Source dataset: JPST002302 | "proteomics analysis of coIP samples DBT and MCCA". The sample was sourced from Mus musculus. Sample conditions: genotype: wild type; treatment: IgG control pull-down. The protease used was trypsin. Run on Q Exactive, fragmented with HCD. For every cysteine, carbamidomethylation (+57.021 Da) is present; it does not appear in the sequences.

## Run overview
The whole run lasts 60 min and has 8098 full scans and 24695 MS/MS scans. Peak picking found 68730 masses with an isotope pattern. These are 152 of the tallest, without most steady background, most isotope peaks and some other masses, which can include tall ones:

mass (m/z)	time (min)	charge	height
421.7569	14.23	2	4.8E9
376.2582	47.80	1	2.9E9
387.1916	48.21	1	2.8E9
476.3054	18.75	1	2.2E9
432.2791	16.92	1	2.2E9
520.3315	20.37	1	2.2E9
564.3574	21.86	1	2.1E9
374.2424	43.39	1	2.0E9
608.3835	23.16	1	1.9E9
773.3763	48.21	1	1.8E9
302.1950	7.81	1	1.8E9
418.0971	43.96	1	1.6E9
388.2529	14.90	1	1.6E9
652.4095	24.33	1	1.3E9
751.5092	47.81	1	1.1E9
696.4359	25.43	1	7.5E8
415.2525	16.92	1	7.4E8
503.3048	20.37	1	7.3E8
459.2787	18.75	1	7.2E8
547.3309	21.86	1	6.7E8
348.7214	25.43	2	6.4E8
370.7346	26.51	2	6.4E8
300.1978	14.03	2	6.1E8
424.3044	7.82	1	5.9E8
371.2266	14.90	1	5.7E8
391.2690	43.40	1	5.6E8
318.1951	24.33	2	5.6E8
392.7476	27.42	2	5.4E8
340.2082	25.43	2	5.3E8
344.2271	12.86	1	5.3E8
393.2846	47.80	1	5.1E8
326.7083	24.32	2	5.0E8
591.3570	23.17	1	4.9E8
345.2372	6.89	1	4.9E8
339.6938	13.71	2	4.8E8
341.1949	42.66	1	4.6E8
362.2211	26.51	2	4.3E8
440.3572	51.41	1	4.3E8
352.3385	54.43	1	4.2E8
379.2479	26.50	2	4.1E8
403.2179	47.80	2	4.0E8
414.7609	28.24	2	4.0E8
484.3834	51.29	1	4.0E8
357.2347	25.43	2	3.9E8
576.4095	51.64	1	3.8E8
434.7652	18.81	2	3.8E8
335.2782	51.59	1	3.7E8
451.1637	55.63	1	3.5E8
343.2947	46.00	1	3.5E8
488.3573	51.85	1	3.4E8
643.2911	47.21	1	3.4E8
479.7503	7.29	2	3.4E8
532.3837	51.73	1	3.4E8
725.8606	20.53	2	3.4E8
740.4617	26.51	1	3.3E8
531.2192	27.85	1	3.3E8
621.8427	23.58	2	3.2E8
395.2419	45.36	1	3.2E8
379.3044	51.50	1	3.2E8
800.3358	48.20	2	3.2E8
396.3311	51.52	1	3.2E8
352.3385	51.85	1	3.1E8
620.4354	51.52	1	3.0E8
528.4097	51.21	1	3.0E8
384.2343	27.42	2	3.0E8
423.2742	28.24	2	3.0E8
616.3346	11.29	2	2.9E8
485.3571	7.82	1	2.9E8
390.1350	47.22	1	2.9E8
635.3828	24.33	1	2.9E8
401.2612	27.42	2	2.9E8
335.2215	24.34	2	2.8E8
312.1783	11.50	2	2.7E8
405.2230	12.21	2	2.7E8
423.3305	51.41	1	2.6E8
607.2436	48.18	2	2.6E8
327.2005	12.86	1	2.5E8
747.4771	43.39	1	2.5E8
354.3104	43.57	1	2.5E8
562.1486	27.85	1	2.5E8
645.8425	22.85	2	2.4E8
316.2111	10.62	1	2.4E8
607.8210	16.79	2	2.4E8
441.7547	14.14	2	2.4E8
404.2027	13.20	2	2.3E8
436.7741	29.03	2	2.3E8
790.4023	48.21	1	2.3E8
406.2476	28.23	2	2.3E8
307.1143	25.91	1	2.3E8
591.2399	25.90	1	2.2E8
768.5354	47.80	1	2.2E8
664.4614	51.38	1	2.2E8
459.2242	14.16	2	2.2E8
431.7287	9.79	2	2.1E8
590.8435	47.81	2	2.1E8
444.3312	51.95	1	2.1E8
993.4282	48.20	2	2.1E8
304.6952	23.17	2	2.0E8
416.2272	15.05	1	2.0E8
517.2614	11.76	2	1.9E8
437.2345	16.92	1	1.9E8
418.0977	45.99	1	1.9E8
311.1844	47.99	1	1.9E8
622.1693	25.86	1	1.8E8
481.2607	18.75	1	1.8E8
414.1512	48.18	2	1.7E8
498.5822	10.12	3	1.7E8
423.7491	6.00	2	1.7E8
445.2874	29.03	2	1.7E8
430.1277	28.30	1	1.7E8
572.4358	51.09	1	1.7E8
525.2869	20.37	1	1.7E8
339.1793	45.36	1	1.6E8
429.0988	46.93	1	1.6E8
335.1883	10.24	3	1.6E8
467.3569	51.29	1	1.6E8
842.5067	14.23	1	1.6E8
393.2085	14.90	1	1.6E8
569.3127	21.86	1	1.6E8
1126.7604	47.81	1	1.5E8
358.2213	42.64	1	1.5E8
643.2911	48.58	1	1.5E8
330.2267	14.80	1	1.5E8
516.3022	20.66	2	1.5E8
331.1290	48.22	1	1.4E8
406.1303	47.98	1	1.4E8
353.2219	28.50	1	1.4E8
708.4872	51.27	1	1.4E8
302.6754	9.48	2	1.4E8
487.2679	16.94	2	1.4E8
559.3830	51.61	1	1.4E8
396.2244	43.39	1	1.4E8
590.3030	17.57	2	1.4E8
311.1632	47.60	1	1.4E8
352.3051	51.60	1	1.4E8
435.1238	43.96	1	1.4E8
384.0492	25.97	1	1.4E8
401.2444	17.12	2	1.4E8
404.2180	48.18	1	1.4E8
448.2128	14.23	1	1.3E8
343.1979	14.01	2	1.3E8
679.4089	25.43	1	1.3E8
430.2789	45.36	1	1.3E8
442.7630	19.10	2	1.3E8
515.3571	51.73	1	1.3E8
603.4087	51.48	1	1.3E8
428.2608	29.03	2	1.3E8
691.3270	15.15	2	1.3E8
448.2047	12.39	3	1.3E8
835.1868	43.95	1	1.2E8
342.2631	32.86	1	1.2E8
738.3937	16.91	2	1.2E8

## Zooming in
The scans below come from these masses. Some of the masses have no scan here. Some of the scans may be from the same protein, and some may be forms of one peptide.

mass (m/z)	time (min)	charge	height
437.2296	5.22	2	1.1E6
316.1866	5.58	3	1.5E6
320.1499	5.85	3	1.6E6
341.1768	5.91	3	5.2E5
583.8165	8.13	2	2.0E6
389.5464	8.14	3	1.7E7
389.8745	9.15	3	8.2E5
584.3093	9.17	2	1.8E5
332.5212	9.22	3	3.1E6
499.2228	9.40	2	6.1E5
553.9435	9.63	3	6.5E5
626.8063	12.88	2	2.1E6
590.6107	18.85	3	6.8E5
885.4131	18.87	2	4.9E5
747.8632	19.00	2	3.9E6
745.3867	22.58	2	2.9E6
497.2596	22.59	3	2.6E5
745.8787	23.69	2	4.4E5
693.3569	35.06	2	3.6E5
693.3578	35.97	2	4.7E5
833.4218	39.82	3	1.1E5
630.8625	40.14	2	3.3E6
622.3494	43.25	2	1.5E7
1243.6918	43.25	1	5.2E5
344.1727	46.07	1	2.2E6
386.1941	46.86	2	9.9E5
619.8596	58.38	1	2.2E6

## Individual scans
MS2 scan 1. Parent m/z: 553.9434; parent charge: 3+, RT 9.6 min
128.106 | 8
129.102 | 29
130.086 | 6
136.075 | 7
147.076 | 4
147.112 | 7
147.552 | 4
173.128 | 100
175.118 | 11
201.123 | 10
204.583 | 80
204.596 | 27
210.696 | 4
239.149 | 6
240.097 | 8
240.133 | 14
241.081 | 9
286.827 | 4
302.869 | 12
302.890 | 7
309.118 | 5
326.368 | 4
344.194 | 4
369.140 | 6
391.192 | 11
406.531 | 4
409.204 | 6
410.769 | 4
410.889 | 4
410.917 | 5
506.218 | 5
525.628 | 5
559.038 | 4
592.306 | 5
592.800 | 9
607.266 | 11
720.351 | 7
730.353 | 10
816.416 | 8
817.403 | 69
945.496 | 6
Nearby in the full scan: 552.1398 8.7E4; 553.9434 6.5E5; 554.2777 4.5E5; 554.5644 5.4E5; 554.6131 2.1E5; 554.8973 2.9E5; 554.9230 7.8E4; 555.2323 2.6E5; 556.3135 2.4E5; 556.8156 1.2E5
Suggested sequence: SIEEQQKPLTDSQ(+0.98)R - 98%
Fragment ions: 173.128 (a2) | 175.118 (y1) | 201.123 (b2) | 391.192 (y3) | 409.204 (y7++) | 506.218 (y4) | 592.306 (y10-H2O++) | 592.800 (y10-NH3++) | 607.266 (y5) | 720.351 (y6) | 730.353 (y12++) | 817.403 (y7) | 945.496 (y8)

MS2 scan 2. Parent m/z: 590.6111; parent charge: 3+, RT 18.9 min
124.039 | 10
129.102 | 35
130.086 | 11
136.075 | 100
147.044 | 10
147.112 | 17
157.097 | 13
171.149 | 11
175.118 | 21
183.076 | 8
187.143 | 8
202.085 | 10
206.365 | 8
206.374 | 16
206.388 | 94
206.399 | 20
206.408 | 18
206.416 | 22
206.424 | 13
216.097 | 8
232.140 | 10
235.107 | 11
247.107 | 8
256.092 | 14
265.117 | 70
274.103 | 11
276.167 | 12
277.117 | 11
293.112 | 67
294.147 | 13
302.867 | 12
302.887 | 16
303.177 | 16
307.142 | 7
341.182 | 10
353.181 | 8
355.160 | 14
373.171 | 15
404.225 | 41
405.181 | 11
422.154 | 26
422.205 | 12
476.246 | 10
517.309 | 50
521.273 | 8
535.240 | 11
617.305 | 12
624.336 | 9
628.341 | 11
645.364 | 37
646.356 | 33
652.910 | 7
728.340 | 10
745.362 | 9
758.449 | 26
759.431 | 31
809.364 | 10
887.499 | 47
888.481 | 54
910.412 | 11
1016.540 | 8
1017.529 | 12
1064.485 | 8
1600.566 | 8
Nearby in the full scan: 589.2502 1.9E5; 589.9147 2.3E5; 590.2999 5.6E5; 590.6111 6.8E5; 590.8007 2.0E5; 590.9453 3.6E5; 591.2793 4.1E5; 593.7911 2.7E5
Suggested sequence: VGDTVLGM(+15.99)ATQCVQM(+15.99)K - 90%
Fragment ions: 129.102 (a2) | 130.086 (y1-NH3) | 147.112 (y1) | 157.097 (b2) | 277.117 (y2-NH3) | 294.147 (y2) | 355.160 (b4-H2O) | 373.171 (b4) | 405.181 (y6++) | 422.205 (y3) | 521.273 (y4) | 617.305 (y5-CH4SO) | 624.336 (b7-H2O) | 745.362 (y6-CH4SO) | 809.364 (y6) | 910.412 (y7) | 1064.485 (y9-CH4SO)

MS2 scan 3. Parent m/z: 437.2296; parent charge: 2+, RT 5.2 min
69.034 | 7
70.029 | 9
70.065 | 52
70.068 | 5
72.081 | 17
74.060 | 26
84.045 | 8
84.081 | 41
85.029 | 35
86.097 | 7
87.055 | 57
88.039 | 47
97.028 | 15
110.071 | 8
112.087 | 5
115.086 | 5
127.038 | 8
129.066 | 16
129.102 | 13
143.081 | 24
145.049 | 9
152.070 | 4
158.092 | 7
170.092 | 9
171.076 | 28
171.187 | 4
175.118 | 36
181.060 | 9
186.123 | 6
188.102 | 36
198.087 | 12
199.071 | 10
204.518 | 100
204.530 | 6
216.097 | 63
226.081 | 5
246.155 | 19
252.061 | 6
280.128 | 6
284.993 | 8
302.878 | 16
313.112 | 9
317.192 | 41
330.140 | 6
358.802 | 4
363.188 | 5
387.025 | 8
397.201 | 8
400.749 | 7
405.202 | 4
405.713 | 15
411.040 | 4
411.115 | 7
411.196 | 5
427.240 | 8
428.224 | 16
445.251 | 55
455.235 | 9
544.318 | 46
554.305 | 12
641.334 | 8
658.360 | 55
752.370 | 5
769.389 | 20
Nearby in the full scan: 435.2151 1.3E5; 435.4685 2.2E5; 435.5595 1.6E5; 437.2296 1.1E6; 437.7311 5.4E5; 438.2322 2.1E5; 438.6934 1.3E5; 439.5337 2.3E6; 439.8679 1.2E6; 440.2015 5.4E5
Suggested sequence: NTNVQAAR - 99%
Fragment ions: 72.081 (imm(V)) | 74.060 (imm(T)) | 84.045 (imm(Q-NH3)) | 87.055 (a1) | 112.087 (imm(R-NH3)) | 115.086 (int AA-CO) | 143.081 (int AA) | 158.092 (y1-NH3) | 175.118 (y1) | 188.102 (a2) | 198.087 (b2-H2O) | 199.071 (b2-NH3) | 216.097 (b2) | 246.155 (y2) | 313.112 (b3-NH3) | 317.192 (y3) | 330.140 (b3) | 411.196 (b4-H2O) | 427.240 (y4-H2O) | 428.224 (precursor-H2O++) | 445.251 (y4) | 544.318 (y5) | 641.334 (y6-NH3) | 658.360 (y6)

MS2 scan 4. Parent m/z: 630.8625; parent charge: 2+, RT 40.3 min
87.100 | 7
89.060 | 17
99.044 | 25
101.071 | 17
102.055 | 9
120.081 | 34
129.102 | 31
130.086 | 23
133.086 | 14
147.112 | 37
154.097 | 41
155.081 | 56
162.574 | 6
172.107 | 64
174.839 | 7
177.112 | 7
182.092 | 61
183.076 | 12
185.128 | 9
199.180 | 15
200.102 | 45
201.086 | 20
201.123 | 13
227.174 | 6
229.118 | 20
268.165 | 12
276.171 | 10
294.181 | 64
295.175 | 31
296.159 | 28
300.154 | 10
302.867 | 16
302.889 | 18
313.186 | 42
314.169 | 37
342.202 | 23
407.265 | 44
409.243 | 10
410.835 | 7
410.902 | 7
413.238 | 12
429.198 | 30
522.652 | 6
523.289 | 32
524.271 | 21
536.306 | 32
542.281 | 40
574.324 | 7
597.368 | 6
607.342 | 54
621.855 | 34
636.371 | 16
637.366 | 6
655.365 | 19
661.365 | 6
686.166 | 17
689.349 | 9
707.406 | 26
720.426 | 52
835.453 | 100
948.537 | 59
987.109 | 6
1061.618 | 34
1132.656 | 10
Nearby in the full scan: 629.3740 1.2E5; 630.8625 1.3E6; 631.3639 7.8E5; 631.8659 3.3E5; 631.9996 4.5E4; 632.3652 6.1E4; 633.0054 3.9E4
Suggested sequence: QALLDIAELFK - 99%
Fragment ions: 101.071 (a1) | 102.055 (imm(E)) | 120.081 (imm(F)) | 129.102 (y1-H2O) | 130.086 (y1-NH3) | 147.112 (y1) | 172.107 (a2) | 182.092 (b2-H2O) | 183.076 (b2-NH3) | 185.128 (int AL) | 199.180 (int LL-CO) | 200.102 (b2) | 201.086 (int AE) | 201.123 (int LD-CO) | 227.174 (int LL) | 229.118 (int LD) | 276.171 (y2-H2O) | 294.181 (y2) | 295.175 (b3-H2O) | 296.159 (b3-NH3) | 300.154 (int DIA) | 313.186 (b3) | 314.169 (int IAE) | 342.202 (int LLD) | 407.265 (y3) | 409.243 (b4-NH3) | 413.238 (int ALLD) | 429.198 (int DIAE) | 523.289 (b5-H2O) | 524.271 (b5-NH3) | 536.306 (y4) | 607.342 (y5) | 621.855 (precursor-H2O++) | 636.371 (b6-H2O) | 707.406 (b7-H2O) | 720.426 (y6) | 835.453 (y7) | 948.537 (y8) | 1061.618 (y9) | 1132.656 (y10)

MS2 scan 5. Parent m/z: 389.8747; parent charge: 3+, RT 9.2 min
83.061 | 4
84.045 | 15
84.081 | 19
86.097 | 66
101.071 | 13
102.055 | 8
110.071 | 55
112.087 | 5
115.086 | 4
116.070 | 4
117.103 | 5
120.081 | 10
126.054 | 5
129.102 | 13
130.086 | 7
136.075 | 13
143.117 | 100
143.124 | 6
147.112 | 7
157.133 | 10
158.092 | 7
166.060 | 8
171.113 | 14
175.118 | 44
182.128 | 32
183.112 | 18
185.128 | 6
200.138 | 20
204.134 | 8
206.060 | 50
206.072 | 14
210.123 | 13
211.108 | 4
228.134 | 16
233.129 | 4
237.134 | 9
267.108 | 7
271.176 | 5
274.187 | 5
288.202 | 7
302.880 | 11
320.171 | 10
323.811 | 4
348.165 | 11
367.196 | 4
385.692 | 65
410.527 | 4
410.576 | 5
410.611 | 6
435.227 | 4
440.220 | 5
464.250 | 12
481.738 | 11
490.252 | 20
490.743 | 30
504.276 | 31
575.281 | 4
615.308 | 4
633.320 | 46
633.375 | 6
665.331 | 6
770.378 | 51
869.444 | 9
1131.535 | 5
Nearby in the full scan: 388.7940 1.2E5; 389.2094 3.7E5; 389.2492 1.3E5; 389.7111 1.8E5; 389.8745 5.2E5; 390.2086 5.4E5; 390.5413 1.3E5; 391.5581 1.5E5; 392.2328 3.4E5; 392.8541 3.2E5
Suggested sequence: AVQVHQ(+0.98)DTLR - 99%
Fragment ions: 84.045 (imm(Q-NH3)) | 86.097 (imm(L/I)) | 101.071 (imm(Q)) | 110.071 (imm(H)) | 112.087 (imm(R-NH3)) | 143.117 (a2) | 158.092 (y1-NH3) | 171.113 (b2) | 175.118 (y1) | 200.138 (int VQ-CO) | 228.134 (int VQ) | 237.134 (int VH) | 267.108 (int HQ(+0.98)) | 271.176 (a3) | 288.202 (y2) | 385.692 (y6++) | 435.227 (y7++) | 490.252 (y8-H2O++) | 490.743 (y8-NH3++) | 504.276 (y4) | 615.308 (y5-H2O) | 633.320 (y5) | 770.378 (y6) | 869.444 (y7)

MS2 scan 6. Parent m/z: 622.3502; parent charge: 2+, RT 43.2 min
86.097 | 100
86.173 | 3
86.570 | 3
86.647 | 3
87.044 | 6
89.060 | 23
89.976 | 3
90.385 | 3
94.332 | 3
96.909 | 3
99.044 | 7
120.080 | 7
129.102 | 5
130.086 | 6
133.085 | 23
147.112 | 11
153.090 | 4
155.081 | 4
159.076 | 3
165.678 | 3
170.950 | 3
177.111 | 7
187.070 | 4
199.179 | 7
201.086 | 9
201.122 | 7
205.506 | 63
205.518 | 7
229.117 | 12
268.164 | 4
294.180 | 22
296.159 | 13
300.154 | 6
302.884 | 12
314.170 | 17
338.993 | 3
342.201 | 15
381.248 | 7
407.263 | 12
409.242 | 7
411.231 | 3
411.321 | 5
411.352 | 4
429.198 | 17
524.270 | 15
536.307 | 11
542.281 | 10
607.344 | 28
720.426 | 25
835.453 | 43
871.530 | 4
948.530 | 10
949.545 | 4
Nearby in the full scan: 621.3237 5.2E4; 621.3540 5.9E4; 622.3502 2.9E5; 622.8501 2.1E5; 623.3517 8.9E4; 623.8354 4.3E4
Against scan 4, this peptide measures about 17.02 Da lighter. The peaks in common include that scan's y1, y2, y3, y4, y5, y6, y7 and y8. Moved by the same mass: scan 4's b3 to 296.159.
Suggested sequence: (-17.03)-QALLDIAELFK - 99%
Fragment ions: 86.097 (imm(L/I)) | 120.080 (imm(F)) | 129.102 (y1-H2O) | 130.086 (y1-NH3) | 147.112 (y1) | 155.081 (a2) | 201.086 (int AE) | 201.122 (int LD-CO) | 229.117 (int LD) | 268.164 (a3) | 294.180 (y2) | 296.159 (b3) | 300.154 (int DIA) | 314.170 (int IAE) | 342.201 (int LLD) | 381.248 (a4) | 407.263 (y3) | 409.242 (b4) | 429.198 (int DIAE) | 524.270 (b5) | 536.307 (y4) | 607.344 (y5) | 720.426 (y6) | 835.453 (y7) | 948.530 (y8)

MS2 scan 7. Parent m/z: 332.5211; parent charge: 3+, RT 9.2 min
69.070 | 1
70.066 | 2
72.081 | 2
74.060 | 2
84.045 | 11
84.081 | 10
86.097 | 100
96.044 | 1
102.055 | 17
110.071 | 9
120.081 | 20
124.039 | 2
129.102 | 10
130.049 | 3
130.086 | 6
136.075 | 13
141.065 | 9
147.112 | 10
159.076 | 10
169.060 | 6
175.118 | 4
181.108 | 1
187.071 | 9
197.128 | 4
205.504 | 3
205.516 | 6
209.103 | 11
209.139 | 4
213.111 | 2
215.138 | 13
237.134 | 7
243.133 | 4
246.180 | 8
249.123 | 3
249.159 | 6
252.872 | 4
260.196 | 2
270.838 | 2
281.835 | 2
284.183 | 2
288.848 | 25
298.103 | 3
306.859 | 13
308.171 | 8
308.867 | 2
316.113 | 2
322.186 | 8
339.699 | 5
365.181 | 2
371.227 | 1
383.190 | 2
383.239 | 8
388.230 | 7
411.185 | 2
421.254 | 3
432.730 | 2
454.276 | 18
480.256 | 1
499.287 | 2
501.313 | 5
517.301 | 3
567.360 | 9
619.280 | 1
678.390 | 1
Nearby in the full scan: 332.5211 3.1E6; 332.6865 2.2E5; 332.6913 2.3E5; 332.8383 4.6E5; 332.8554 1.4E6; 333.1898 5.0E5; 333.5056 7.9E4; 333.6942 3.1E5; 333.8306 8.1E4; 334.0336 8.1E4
Suggested sequence: LELEGHIGK - 30%
Fragment ions: 74.060 (y1++) | 84.045 (imm(E-H2O)) | 84.081 (imm(K-NH3)) | 86.097 (imm(L/I)) | 102.055 (imm(E)) | 110.071 (imm(H)) | 129.102 (y1-H2O) | 130.086 (y1-NH3) | 147.112 (y1) | 215.138 (a2) | 243.133 (b2) | 308.171 (int GHI) | 432.730 (y8-H2O++) | 454.276 (y4)

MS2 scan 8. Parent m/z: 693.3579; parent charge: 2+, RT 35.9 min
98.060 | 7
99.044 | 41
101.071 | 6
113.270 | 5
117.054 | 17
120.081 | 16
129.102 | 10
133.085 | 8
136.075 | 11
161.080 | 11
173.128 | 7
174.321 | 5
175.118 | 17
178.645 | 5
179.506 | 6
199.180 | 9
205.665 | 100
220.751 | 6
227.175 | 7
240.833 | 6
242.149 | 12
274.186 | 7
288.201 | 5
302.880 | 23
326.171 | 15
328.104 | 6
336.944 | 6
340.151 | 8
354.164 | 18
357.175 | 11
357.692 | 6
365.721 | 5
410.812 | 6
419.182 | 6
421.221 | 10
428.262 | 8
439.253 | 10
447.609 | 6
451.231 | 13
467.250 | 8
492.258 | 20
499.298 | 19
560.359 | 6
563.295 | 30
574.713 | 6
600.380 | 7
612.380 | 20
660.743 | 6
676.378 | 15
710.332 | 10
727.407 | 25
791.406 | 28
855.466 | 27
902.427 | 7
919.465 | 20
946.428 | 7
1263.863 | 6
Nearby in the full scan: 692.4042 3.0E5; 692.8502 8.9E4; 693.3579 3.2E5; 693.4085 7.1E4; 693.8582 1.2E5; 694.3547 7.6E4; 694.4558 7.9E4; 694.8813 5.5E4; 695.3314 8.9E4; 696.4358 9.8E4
Suggested sequence: (-17.03)-QEIIQDLAAM(+15.99)VR - 99%
Fragment ions: 101.071 (imm(Q)) | 175.118 (y1) | 274.186 (y2) | 326.171 (a3) | 354.164 (b3) | 357.175 (int IQD) | 421.221 (y3) | 428.262 (y4-CH4SO) | 439.253 (a4) | 451.231 (y8-H2O++) | 467.250 (b4) | 492.258 (y4) | 499.298 (y5-CH4SO) | 563.295 (y5) | 612.380 (y6-CH4SO) | 676.378 (y6) | 710.332 (b6) | 727.407 (y7-CH4SO) | 791.406 (y7) | 855.466 (y8-CH4SO) | 919.465 (y8)

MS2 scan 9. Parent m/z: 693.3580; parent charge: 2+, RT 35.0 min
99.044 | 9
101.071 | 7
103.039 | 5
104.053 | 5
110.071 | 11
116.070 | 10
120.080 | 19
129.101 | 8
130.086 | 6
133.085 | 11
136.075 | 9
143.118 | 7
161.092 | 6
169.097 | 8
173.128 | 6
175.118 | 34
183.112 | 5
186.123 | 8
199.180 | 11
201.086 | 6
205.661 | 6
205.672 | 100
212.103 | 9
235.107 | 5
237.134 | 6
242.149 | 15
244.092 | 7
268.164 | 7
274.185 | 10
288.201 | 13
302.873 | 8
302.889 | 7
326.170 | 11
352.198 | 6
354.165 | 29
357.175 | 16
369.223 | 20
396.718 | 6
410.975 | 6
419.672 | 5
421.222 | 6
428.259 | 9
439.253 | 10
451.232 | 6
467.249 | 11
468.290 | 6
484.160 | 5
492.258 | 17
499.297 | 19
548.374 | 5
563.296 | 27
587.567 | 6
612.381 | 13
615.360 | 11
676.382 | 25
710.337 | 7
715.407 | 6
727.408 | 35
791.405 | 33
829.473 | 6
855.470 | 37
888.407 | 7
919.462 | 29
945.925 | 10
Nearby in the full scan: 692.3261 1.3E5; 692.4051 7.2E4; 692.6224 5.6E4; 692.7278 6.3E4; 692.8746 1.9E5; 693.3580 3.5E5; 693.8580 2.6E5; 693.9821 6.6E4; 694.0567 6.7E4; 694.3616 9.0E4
The same precursor as scan 8. Recurring here: that scan's y1, y2, y3, y4, y5, y6, y7 and y8.
Suggested sequence: (-17.03)-QEIIQDLAAM(+15.99)VR - 99%
Fragment ions: 101.071 (imm(Q)) | 104.053 (imm(M)) | 175.118 (y1) | 274.185 (y2) | 326.170 (a3) | 354.165 (b3) | 357.175 (int IQD) | 421.222 (y3) | 428.259 (y4-CH4SO) | 439.253 (a4) | 451.232 (y8-H2O++) | 467.249 (b4) | 492.258 (y4) | 499.297 (y5-CH4SO) | 563.296 (y5) | 612.381 (y6-CH4SO) | 676.382 (y6) | 710.337 (b6) | 727.408 (y7-CH4SO) | 791.405 (y7) | 855.470 (y8-CH4SO) | 919.462 (y8)

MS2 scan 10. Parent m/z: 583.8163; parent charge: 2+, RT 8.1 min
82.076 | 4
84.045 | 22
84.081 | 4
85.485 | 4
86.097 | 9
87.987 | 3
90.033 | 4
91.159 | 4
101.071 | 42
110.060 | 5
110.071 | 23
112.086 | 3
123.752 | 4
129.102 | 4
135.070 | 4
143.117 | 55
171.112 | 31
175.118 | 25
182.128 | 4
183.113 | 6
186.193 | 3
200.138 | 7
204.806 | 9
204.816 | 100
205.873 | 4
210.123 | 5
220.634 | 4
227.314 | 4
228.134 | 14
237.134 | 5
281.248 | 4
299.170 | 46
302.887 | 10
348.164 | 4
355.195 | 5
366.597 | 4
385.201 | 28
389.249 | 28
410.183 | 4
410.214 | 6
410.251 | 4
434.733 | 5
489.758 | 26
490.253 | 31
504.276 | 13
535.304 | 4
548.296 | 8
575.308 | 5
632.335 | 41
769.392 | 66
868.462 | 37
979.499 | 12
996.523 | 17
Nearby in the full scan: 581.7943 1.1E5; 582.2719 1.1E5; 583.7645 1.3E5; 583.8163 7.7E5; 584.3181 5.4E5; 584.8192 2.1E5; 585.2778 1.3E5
Compared with scan 5, the neutral mass is about 0.98 Da lighter. Recurring here: that scan's b2, y1 and y4. Shifted by that mass, divided by the ion's charge: that scan's y5 to 632.335, y6 to 769.392, y6++ to 385.201, y7 to 868.462, y7++ to 434.733.
Suggested sequence: AVQVHQDTLR - 99%
Fragment ions: 84.045 (imm(Q-NH3)) | 86.097 (imm(L/I)) | 101.071 (imm(Q)) | 110.071 (imm(H)) | 112.086 (imm(R-NH3)) | 143.117 (a2) | 171.112 (b2) | 175.118 (y1) | 200.138 (int VQ-CO) | 228.134 (int VQ) | 237.134 (int VH) | 299.170 (b3) | 385.201 (y6++) | 389.249 (y3) | 434.733 (y7++) | 489.758 (y8-H2O++) | 490.253 (y8-NH3++) | 504.276 (y4) | 548.296 (y9++) | 575.308 (precursor-NH3++) | 632.335 (y5) | 769.392 (y6) | 868.462 (y7) | 979.499 (y8-NH3) | 996.523 (y8)

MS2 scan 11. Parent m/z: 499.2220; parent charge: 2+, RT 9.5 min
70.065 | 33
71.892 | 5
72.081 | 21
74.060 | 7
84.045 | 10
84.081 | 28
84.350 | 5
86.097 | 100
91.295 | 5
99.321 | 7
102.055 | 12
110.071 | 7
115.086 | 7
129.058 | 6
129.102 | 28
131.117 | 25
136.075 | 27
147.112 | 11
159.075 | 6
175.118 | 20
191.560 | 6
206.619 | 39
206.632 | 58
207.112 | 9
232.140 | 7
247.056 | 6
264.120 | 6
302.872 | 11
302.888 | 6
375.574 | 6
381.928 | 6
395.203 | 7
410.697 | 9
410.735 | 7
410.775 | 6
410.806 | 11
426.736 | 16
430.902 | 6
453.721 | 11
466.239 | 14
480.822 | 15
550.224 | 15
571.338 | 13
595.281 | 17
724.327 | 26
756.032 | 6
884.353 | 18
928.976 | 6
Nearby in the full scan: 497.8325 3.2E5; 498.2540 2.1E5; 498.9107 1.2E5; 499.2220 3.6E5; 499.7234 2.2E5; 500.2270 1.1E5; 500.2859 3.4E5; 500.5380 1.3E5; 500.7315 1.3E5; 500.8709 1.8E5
Suggested sequence: ICEEAYGR - 99%
Fragment ions: 84.045 (imm(E-H2O)) | 86.097 (imm(L/I)) | 102.055 (imm(E)) | 136.075 (imm(Y)) | 175.118 (y1) | 232.140 (y2) | 395.203 (y3) | 466.239 (y4) | 595.281 (y5) | 724.327 (y6) | 884.353 (y7)

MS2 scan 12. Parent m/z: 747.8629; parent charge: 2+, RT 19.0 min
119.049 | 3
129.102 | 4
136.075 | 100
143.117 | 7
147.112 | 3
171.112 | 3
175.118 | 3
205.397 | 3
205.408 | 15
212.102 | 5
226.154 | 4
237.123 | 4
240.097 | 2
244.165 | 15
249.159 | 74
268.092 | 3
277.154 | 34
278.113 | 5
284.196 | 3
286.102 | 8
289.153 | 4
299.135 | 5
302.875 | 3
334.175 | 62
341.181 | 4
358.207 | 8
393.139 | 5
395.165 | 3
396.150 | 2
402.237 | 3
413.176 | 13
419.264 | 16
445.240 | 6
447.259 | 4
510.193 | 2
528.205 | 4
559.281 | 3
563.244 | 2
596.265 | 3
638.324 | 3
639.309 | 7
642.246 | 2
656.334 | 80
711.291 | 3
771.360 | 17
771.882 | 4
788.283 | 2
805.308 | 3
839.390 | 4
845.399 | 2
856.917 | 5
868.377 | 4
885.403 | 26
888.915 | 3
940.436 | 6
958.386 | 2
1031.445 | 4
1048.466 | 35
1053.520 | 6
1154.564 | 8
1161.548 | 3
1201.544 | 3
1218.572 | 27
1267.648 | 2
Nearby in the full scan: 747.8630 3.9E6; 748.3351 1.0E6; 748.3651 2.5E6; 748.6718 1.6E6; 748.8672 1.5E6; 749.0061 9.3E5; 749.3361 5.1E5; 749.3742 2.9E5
Suggested sequence: YLGLYNDPNSNPK - 99%
Fragment ions: 129.102 (y1-H2O) | 136.075 (imm(Y)) | 143.117 (int LG-CO) | 147.112 (y1) | 171.112 (int LG) | 212.102 (int PN) | 226.154 (y2-H2O) | 244.165 (y2) | 249.159 (a2) | 277.154 (b2) | 278.113 (int YN) | 284.196 (int LGL) | 299.135 (int PNS) | 334.175 (b3) | 341.181 (y3-NH3) | 358.207 (y3) | 393.139 (int YND) | 413.176 (int PNSN) | 419.264 (a4) | 445.240 (y4) | 447.259 (b4) | 559.281 (y5) | 638.324 (y6-H2O) | 639.309 (y6-NH3) | 656.334 (y6) | 771.360 (y7) | 839.390 (b7) | 868.377 (y8-NH3) | 885.403 (y8) | 1031.445 (y9-NH3) | 1048.466 (y9) | 1161.548 (y10) | 1201.544 (y11-NH3) | 1218.572 (y11)

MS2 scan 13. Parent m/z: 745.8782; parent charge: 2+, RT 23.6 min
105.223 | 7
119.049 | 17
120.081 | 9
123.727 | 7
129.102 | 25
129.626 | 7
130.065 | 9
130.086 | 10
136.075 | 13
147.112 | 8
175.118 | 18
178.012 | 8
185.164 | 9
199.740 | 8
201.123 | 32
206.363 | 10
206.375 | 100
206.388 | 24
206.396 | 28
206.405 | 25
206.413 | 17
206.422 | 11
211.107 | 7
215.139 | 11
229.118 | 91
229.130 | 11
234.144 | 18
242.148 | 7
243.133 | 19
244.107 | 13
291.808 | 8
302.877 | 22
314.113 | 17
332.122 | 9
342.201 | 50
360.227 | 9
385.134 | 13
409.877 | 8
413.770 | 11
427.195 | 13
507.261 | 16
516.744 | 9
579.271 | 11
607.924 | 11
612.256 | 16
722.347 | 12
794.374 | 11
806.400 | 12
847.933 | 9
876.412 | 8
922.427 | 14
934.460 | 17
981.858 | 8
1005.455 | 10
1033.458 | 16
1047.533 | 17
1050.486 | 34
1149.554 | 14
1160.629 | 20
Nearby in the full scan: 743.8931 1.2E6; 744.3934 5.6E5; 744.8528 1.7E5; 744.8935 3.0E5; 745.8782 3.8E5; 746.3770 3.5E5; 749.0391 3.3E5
Suggested sequence: DLLVQQ(+0.98)ASQCLSK - 70%; else DLLVQQASQ(+0.98)CLSK - 15%
These differ only in where the modification sits.
Fragment ions, taking the likeliest candidate: 129.102 (y1-H2O) | 130.086 (y1-NH3) | 147.112 (y1) | 201.123 (a2) | 211.107 (b2-H2O) | 229.118 (b2) | 234.144 (y2) | 342.201 (b3) | 507.261 (y4) | 516.744 (y9-H2O++) | 722.347 (y6) | 922.427 (y8) | 1033.458 (y9-NH3) | 1050.486 (y9) | 1149.554 (y10)

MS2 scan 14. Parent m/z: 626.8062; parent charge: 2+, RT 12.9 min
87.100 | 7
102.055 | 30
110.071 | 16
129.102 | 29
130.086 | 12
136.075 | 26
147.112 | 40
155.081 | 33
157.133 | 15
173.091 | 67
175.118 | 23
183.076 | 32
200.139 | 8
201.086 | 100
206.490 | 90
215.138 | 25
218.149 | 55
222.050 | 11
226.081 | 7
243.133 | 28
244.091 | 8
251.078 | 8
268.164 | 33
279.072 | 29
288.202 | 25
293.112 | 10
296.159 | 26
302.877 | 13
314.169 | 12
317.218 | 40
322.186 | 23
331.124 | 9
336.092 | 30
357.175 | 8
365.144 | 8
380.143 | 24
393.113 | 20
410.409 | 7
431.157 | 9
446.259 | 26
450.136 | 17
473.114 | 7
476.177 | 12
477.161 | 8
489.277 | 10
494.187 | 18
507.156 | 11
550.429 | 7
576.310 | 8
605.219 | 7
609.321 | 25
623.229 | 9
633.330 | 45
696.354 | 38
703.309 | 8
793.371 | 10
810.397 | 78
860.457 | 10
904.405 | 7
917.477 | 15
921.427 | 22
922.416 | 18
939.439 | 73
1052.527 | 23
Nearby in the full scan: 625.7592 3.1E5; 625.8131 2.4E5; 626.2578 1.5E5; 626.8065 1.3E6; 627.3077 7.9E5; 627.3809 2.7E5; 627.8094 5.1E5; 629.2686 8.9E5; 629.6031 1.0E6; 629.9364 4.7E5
Suggested sequence: EAIENSYQ(+0.98)VAK - 99%
Fragment ions: 102.055 (a1) | 129.102 (y1-H2O) | 130.086 (y1-NH3) | 136.075 (imm(Y)) | 147.112 (y1) | 173.091 (a2) | 183.076 (b2-H2O) | 200.139 (y2-H2O) | 201.086 (b2) | 215.138 (int IE-CO) | 218.149 (y2) | 226.081 (int EN-H2O) | 243.133 (int IE) | 244.091 (int EN) | 293.112 (int YQ(+0.98)) | 296.159 (b3-H2O) | 314.169 (b3) | 317.218 (y3) | 331.124 (int ENS) | 357.175 (int IEN) | 365.144 (int NSY) | 380.143 (int SYQ(+0.98)) | 446.259 (y4) | 494.187 (int ENSY) | 609.321 (y5) | 696.354 (y6) | 793.371 (y7-NH3) | 810.397 (y7) | 921.427 (y8-H2O) | 922.416 (y8-NH3) | 939.439 (y8) | 1052.527 (y9)

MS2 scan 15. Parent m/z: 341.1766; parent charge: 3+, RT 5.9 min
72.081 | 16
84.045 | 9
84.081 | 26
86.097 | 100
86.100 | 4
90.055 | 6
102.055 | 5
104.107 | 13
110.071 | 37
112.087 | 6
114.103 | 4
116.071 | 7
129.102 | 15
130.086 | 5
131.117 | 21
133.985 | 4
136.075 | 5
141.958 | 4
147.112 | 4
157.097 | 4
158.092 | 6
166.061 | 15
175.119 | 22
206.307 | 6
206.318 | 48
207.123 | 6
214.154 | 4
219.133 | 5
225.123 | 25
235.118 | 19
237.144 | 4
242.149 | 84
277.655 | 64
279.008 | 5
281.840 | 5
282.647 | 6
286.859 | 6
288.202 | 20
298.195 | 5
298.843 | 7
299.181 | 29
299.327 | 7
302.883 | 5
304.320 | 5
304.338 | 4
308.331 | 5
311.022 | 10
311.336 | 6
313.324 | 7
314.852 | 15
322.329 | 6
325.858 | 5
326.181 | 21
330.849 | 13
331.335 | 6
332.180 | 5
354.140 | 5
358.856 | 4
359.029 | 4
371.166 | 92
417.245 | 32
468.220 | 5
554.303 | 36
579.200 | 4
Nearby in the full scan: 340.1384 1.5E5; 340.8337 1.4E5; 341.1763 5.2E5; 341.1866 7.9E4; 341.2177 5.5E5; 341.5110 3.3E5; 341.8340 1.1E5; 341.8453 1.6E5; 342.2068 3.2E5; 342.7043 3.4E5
Suggested sequence: (+42.01)-RGDPHELR - 80%
Fragment ions: 84.045 (imm(E-H2O)) | 86.097 (imm(L/I)) | 102.055 (imm(E)) | 110.071 (imm(H)) | 112.087 (imm(R-NH3)) | 158.092 (y1-NH3) | 175.119 (y1) | 207.123 (int PH-CO) | 235.118 (int PH) | 277.655 (y4++) | 288.202 (y2) | 326.181 (y5++) | 354.140 (b3-NH3) | 371.166 (b3) | 417.245 (y3) | 468.220 (b4) | 554.303 (y4)

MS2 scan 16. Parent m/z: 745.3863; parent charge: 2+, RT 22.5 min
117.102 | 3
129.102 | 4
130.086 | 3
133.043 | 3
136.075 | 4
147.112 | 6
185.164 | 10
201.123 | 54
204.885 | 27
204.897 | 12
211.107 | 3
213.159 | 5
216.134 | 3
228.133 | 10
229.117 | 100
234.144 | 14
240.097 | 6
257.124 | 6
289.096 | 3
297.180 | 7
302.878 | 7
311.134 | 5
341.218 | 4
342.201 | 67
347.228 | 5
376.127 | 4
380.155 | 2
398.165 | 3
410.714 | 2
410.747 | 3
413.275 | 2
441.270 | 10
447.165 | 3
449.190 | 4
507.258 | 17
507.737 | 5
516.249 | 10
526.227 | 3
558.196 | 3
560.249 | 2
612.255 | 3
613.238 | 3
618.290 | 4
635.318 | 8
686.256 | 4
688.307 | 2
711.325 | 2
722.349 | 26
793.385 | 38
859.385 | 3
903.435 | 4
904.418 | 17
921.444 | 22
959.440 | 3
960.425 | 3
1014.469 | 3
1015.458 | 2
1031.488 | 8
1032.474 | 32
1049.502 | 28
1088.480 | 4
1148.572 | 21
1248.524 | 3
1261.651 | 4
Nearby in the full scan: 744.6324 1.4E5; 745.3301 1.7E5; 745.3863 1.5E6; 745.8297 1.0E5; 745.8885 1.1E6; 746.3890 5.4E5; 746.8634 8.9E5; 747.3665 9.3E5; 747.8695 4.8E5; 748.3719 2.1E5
Suggested sequence: DLLVQQASQCLSK - 99%
Fragment ions: 129.102 (y1-H2O) | 130.086 (y1-NH3) | 133.043 (imm(C(cam))) | 147.112 (y1) | 185.164 (int LV-CO) | 201.123 (a2) | 211.107 (b2-H2O) | 213.159 (int LV) | 216.134 (y2-H2O) | 228.133 (int VQ) | 229.117 (b2) | 234.144 (y2) | 257.124 (int QQ) | 289.096 (int QC) | 341.218 (int LVQ) | 342.201 (b3) | 347.228 (y3) | 376.127 (int SQC) | 413.275 (a4) | 441.270 (b4) | 447.165 (int ASQC) | 507.258 (y4) | 516.249 (y9-H2O++) | 618.290 (y5-NH3) | 635.318 (y5) | 722.349 (y6) | 793.385 (y7) | 903.435 (y8-H2O) | 904.418 (y8-NH3) | 921.444 (y8) | 1031.488 (y9-H2O) | 1032.474 (y9-NH3) | 1049.502 (y9) | 1148.572 (y10) | 1261.651 (y11)

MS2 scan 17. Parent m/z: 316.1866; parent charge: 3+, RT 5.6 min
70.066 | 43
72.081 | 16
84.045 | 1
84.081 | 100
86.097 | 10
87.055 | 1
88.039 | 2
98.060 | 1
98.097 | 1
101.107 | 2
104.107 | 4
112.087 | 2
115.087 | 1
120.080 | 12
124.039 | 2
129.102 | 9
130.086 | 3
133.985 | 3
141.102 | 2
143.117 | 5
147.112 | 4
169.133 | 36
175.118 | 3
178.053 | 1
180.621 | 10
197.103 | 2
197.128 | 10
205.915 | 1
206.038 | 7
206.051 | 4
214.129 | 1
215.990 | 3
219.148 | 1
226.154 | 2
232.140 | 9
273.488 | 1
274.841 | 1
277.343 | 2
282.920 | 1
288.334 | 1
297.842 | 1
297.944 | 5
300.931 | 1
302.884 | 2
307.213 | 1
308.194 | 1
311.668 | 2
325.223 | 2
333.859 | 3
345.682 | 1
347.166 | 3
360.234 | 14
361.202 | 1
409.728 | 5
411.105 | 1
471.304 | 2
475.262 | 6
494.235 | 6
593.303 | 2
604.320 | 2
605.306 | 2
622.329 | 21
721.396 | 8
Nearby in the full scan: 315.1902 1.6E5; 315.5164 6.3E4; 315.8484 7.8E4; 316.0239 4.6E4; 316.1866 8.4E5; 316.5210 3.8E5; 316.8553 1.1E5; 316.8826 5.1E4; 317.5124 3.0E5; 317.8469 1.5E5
Suggested sequence: KPVFDGRK - 99%
Fragment ions: 70.066 (imm(P)) | 72.081 (imm(V)) | 84.081 (imm(K-NH3)) | 88.039 (imm(D)) | 101.107 (a1) | 112.087 (imm(R-NH3)) | 120.080 (imm(F)) | 129.102 (y1-H2O) | 130.086 (y1-NH3) | 147.112 (y1) | 180.621 (y3++) | 226.154 (b2) | 273.488 (y7+++) | 307.213 (b3-H2O) | 308.194 (b3-NH3) | 311.668 (y5++) | 325.223 (b3) | 360.234 (y3) | 361.202 (y6++) | 409.728 (y7++) | 475.262 (y4) | 604.320 (y5-H2O) | 605.306 (y5-NH3) | 622.329 (y5) | 721.396 (y6)

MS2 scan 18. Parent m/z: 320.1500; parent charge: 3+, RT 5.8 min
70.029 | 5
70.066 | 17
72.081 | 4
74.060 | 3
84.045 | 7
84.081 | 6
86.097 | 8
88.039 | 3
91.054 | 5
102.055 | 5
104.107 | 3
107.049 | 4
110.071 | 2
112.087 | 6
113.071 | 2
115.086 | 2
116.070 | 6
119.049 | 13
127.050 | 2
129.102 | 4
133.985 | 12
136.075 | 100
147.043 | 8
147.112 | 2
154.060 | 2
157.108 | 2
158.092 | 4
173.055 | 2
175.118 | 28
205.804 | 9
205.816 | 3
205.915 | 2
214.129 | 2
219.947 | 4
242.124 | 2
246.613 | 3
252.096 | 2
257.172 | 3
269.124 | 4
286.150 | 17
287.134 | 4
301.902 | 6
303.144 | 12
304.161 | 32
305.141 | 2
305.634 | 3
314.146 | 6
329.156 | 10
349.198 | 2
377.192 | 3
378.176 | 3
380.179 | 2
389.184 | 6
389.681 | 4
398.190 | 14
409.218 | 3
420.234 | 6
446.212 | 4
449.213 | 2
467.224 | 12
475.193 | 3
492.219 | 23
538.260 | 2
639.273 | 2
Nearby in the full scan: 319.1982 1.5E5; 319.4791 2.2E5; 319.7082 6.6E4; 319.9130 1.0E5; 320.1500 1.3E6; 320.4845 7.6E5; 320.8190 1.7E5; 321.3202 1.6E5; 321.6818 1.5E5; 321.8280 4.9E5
Suggested sequence: YRGDYER - 99%
Fragment ions: 84.045 (imm(E-H2O)) | 88.039 (imm(D)) | 102.055 (imm(E)) | 112.087 (imm(R-NH3)) | 136.075 (imm(Y)) | 157.108 (y1-H2O) | 158.092 (y1-NH3) | 173.055 (int GD) | 175.118 (y1) | 214.129 (int RG) | 246.613 (b4++) | 286.150 (y2-H2O) | 287.134 (y2-NH3) | 303.144 (b2-NH3) | 304.161 (y2) | 314.146 (precursor-H2O+++) | 329.156 (int RGD) | 349.198 (a3) | 377.192 (b3) | 389.184 (y6-H2O++) | 389.681 (y6-NH3++) | 398.190 (y6++) | 449.213 (y3-H2O) | 467.224 (y3) | 475.193 (b4-NH3) | 492.219 (b4) | 639.273 (y5)

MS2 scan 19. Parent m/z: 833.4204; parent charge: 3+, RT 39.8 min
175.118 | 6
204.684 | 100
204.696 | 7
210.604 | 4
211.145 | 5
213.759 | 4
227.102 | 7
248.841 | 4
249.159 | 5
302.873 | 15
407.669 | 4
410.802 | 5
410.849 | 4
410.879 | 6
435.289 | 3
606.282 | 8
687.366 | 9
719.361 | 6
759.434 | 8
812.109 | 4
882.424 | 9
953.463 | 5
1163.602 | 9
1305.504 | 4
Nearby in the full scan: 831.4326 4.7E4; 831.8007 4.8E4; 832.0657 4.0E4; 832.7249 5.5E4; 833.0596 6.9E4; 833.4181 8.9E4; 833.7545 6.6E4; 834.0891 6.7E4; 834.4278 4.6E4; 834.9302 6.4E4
Suggested sequence: YILSDSSPVPEFPLAYLTSENR - 90%
Fragment ions: 175.118 (y1) | 249.159 (a2) | 606.282 (y5) | 719.361 (y6) | 882.424 (y7) | 953.463 (y8) | 1163.602 (y10)

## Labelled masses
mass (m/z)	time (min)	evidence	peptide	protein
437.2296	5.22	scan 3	NTNVQAAR	Cpt1b
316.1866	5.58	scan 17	KPVFDGRK	Ago2
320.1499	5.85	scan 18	YRGDYER	Hnrnpul2
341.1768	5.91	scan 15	(+42.01)-RGDPHELR (uncertain)	Slc25a12, if the peptide is right
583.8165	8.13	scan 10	AVQVHQDTLR	Ago2 (or a close relative)
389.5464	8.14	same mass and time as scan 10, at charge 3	AVQVHQDTLR	Ago2 (or a close relative)
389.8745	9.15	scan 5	AVQVHQ(+0.98)DTLR	Ago2 (or a close relative)
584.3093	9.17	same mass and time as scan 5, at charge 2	AVQVHQ(+0.98)DTLR	Ago2 (or a close relative)
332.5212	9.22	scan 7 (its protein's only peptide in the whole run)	LELEGHIGK (only a guess)	Apol8, if the peptide is right (rests on one peptide)
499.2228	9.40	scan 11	ICEEAYGR	a variant or close relative of Ogdh
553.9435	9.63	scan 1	SIEEQQKPLTDSQ(+0.98)R	Ago2
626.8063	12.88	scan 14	EAIENSYQ(+0.98)VAK	Cpt1b
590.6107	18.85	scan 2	VGDTVLGM(+15.99)ATQCVQM(+15.99)K	Ago2
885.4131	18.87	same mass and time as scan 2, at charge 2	VGDTVLGM(+15.99)ATQCVQM(+15.99)K	Ago2
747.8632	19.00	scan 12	YLGLYNDPNSNPK	Slc25a12
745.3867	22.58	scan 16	DLLVQQASQCLSK	Hnrnpul2
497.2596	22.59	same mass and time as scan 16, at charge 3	DLLVQQASQCLSK	Hnrnpul2
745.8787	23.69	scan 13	DLLVQQ(+0.98)ASQCLSK (site uncertain)	Hnrnpul2
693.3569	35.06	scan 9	(-17.03)-QEIIQDLAAM(+15.99)VR	Ago2
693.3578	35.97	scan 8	(-17.03)-QEIIQDLAAM(+15.99)VR	Ago2
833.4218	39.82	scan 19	YILSDSSPVPEFPLAYLTSENR	Cpt2
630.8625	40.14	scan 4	QALLDIAELFK	Cpt1b
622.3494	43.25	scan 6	(-17.03)-QALLDIAELFK	Cpt1b
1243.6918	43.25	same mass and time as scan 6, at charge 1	(-17.03)-QALLDIAELFK	Cpt1b
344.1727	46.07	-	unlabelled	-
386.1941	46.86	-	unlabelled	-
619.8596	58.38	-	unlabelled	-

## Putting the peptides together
- Scans 1, 2, 5, 8, 9, 10 and 17: 5 peptides of Protein argonaute-2 (Ago2, Q8CJG0). These scans cover residues 92-99, 243-256, 536-551, 637-648 and 846-855 of its 860 residues. 1 of the peptides could also come from a close relative.
- Scans 3, 4, 6 and 14: 3 peptides of Carnitine O-palmitoyltransferase 1, muscle isoform (Cpt1b, Q924X2). These scans cover residues 266-273, 528-538 and 756-766 of its 772 residues.
- Scans 13, 16 and 18: 2 peptides of Heterogeneous nuclear ribonucleoprotein U-like protein 2 (Hnrnpul2, Q00PI9). These scans cover residues 507-519 and 692-698 of its 745 residues.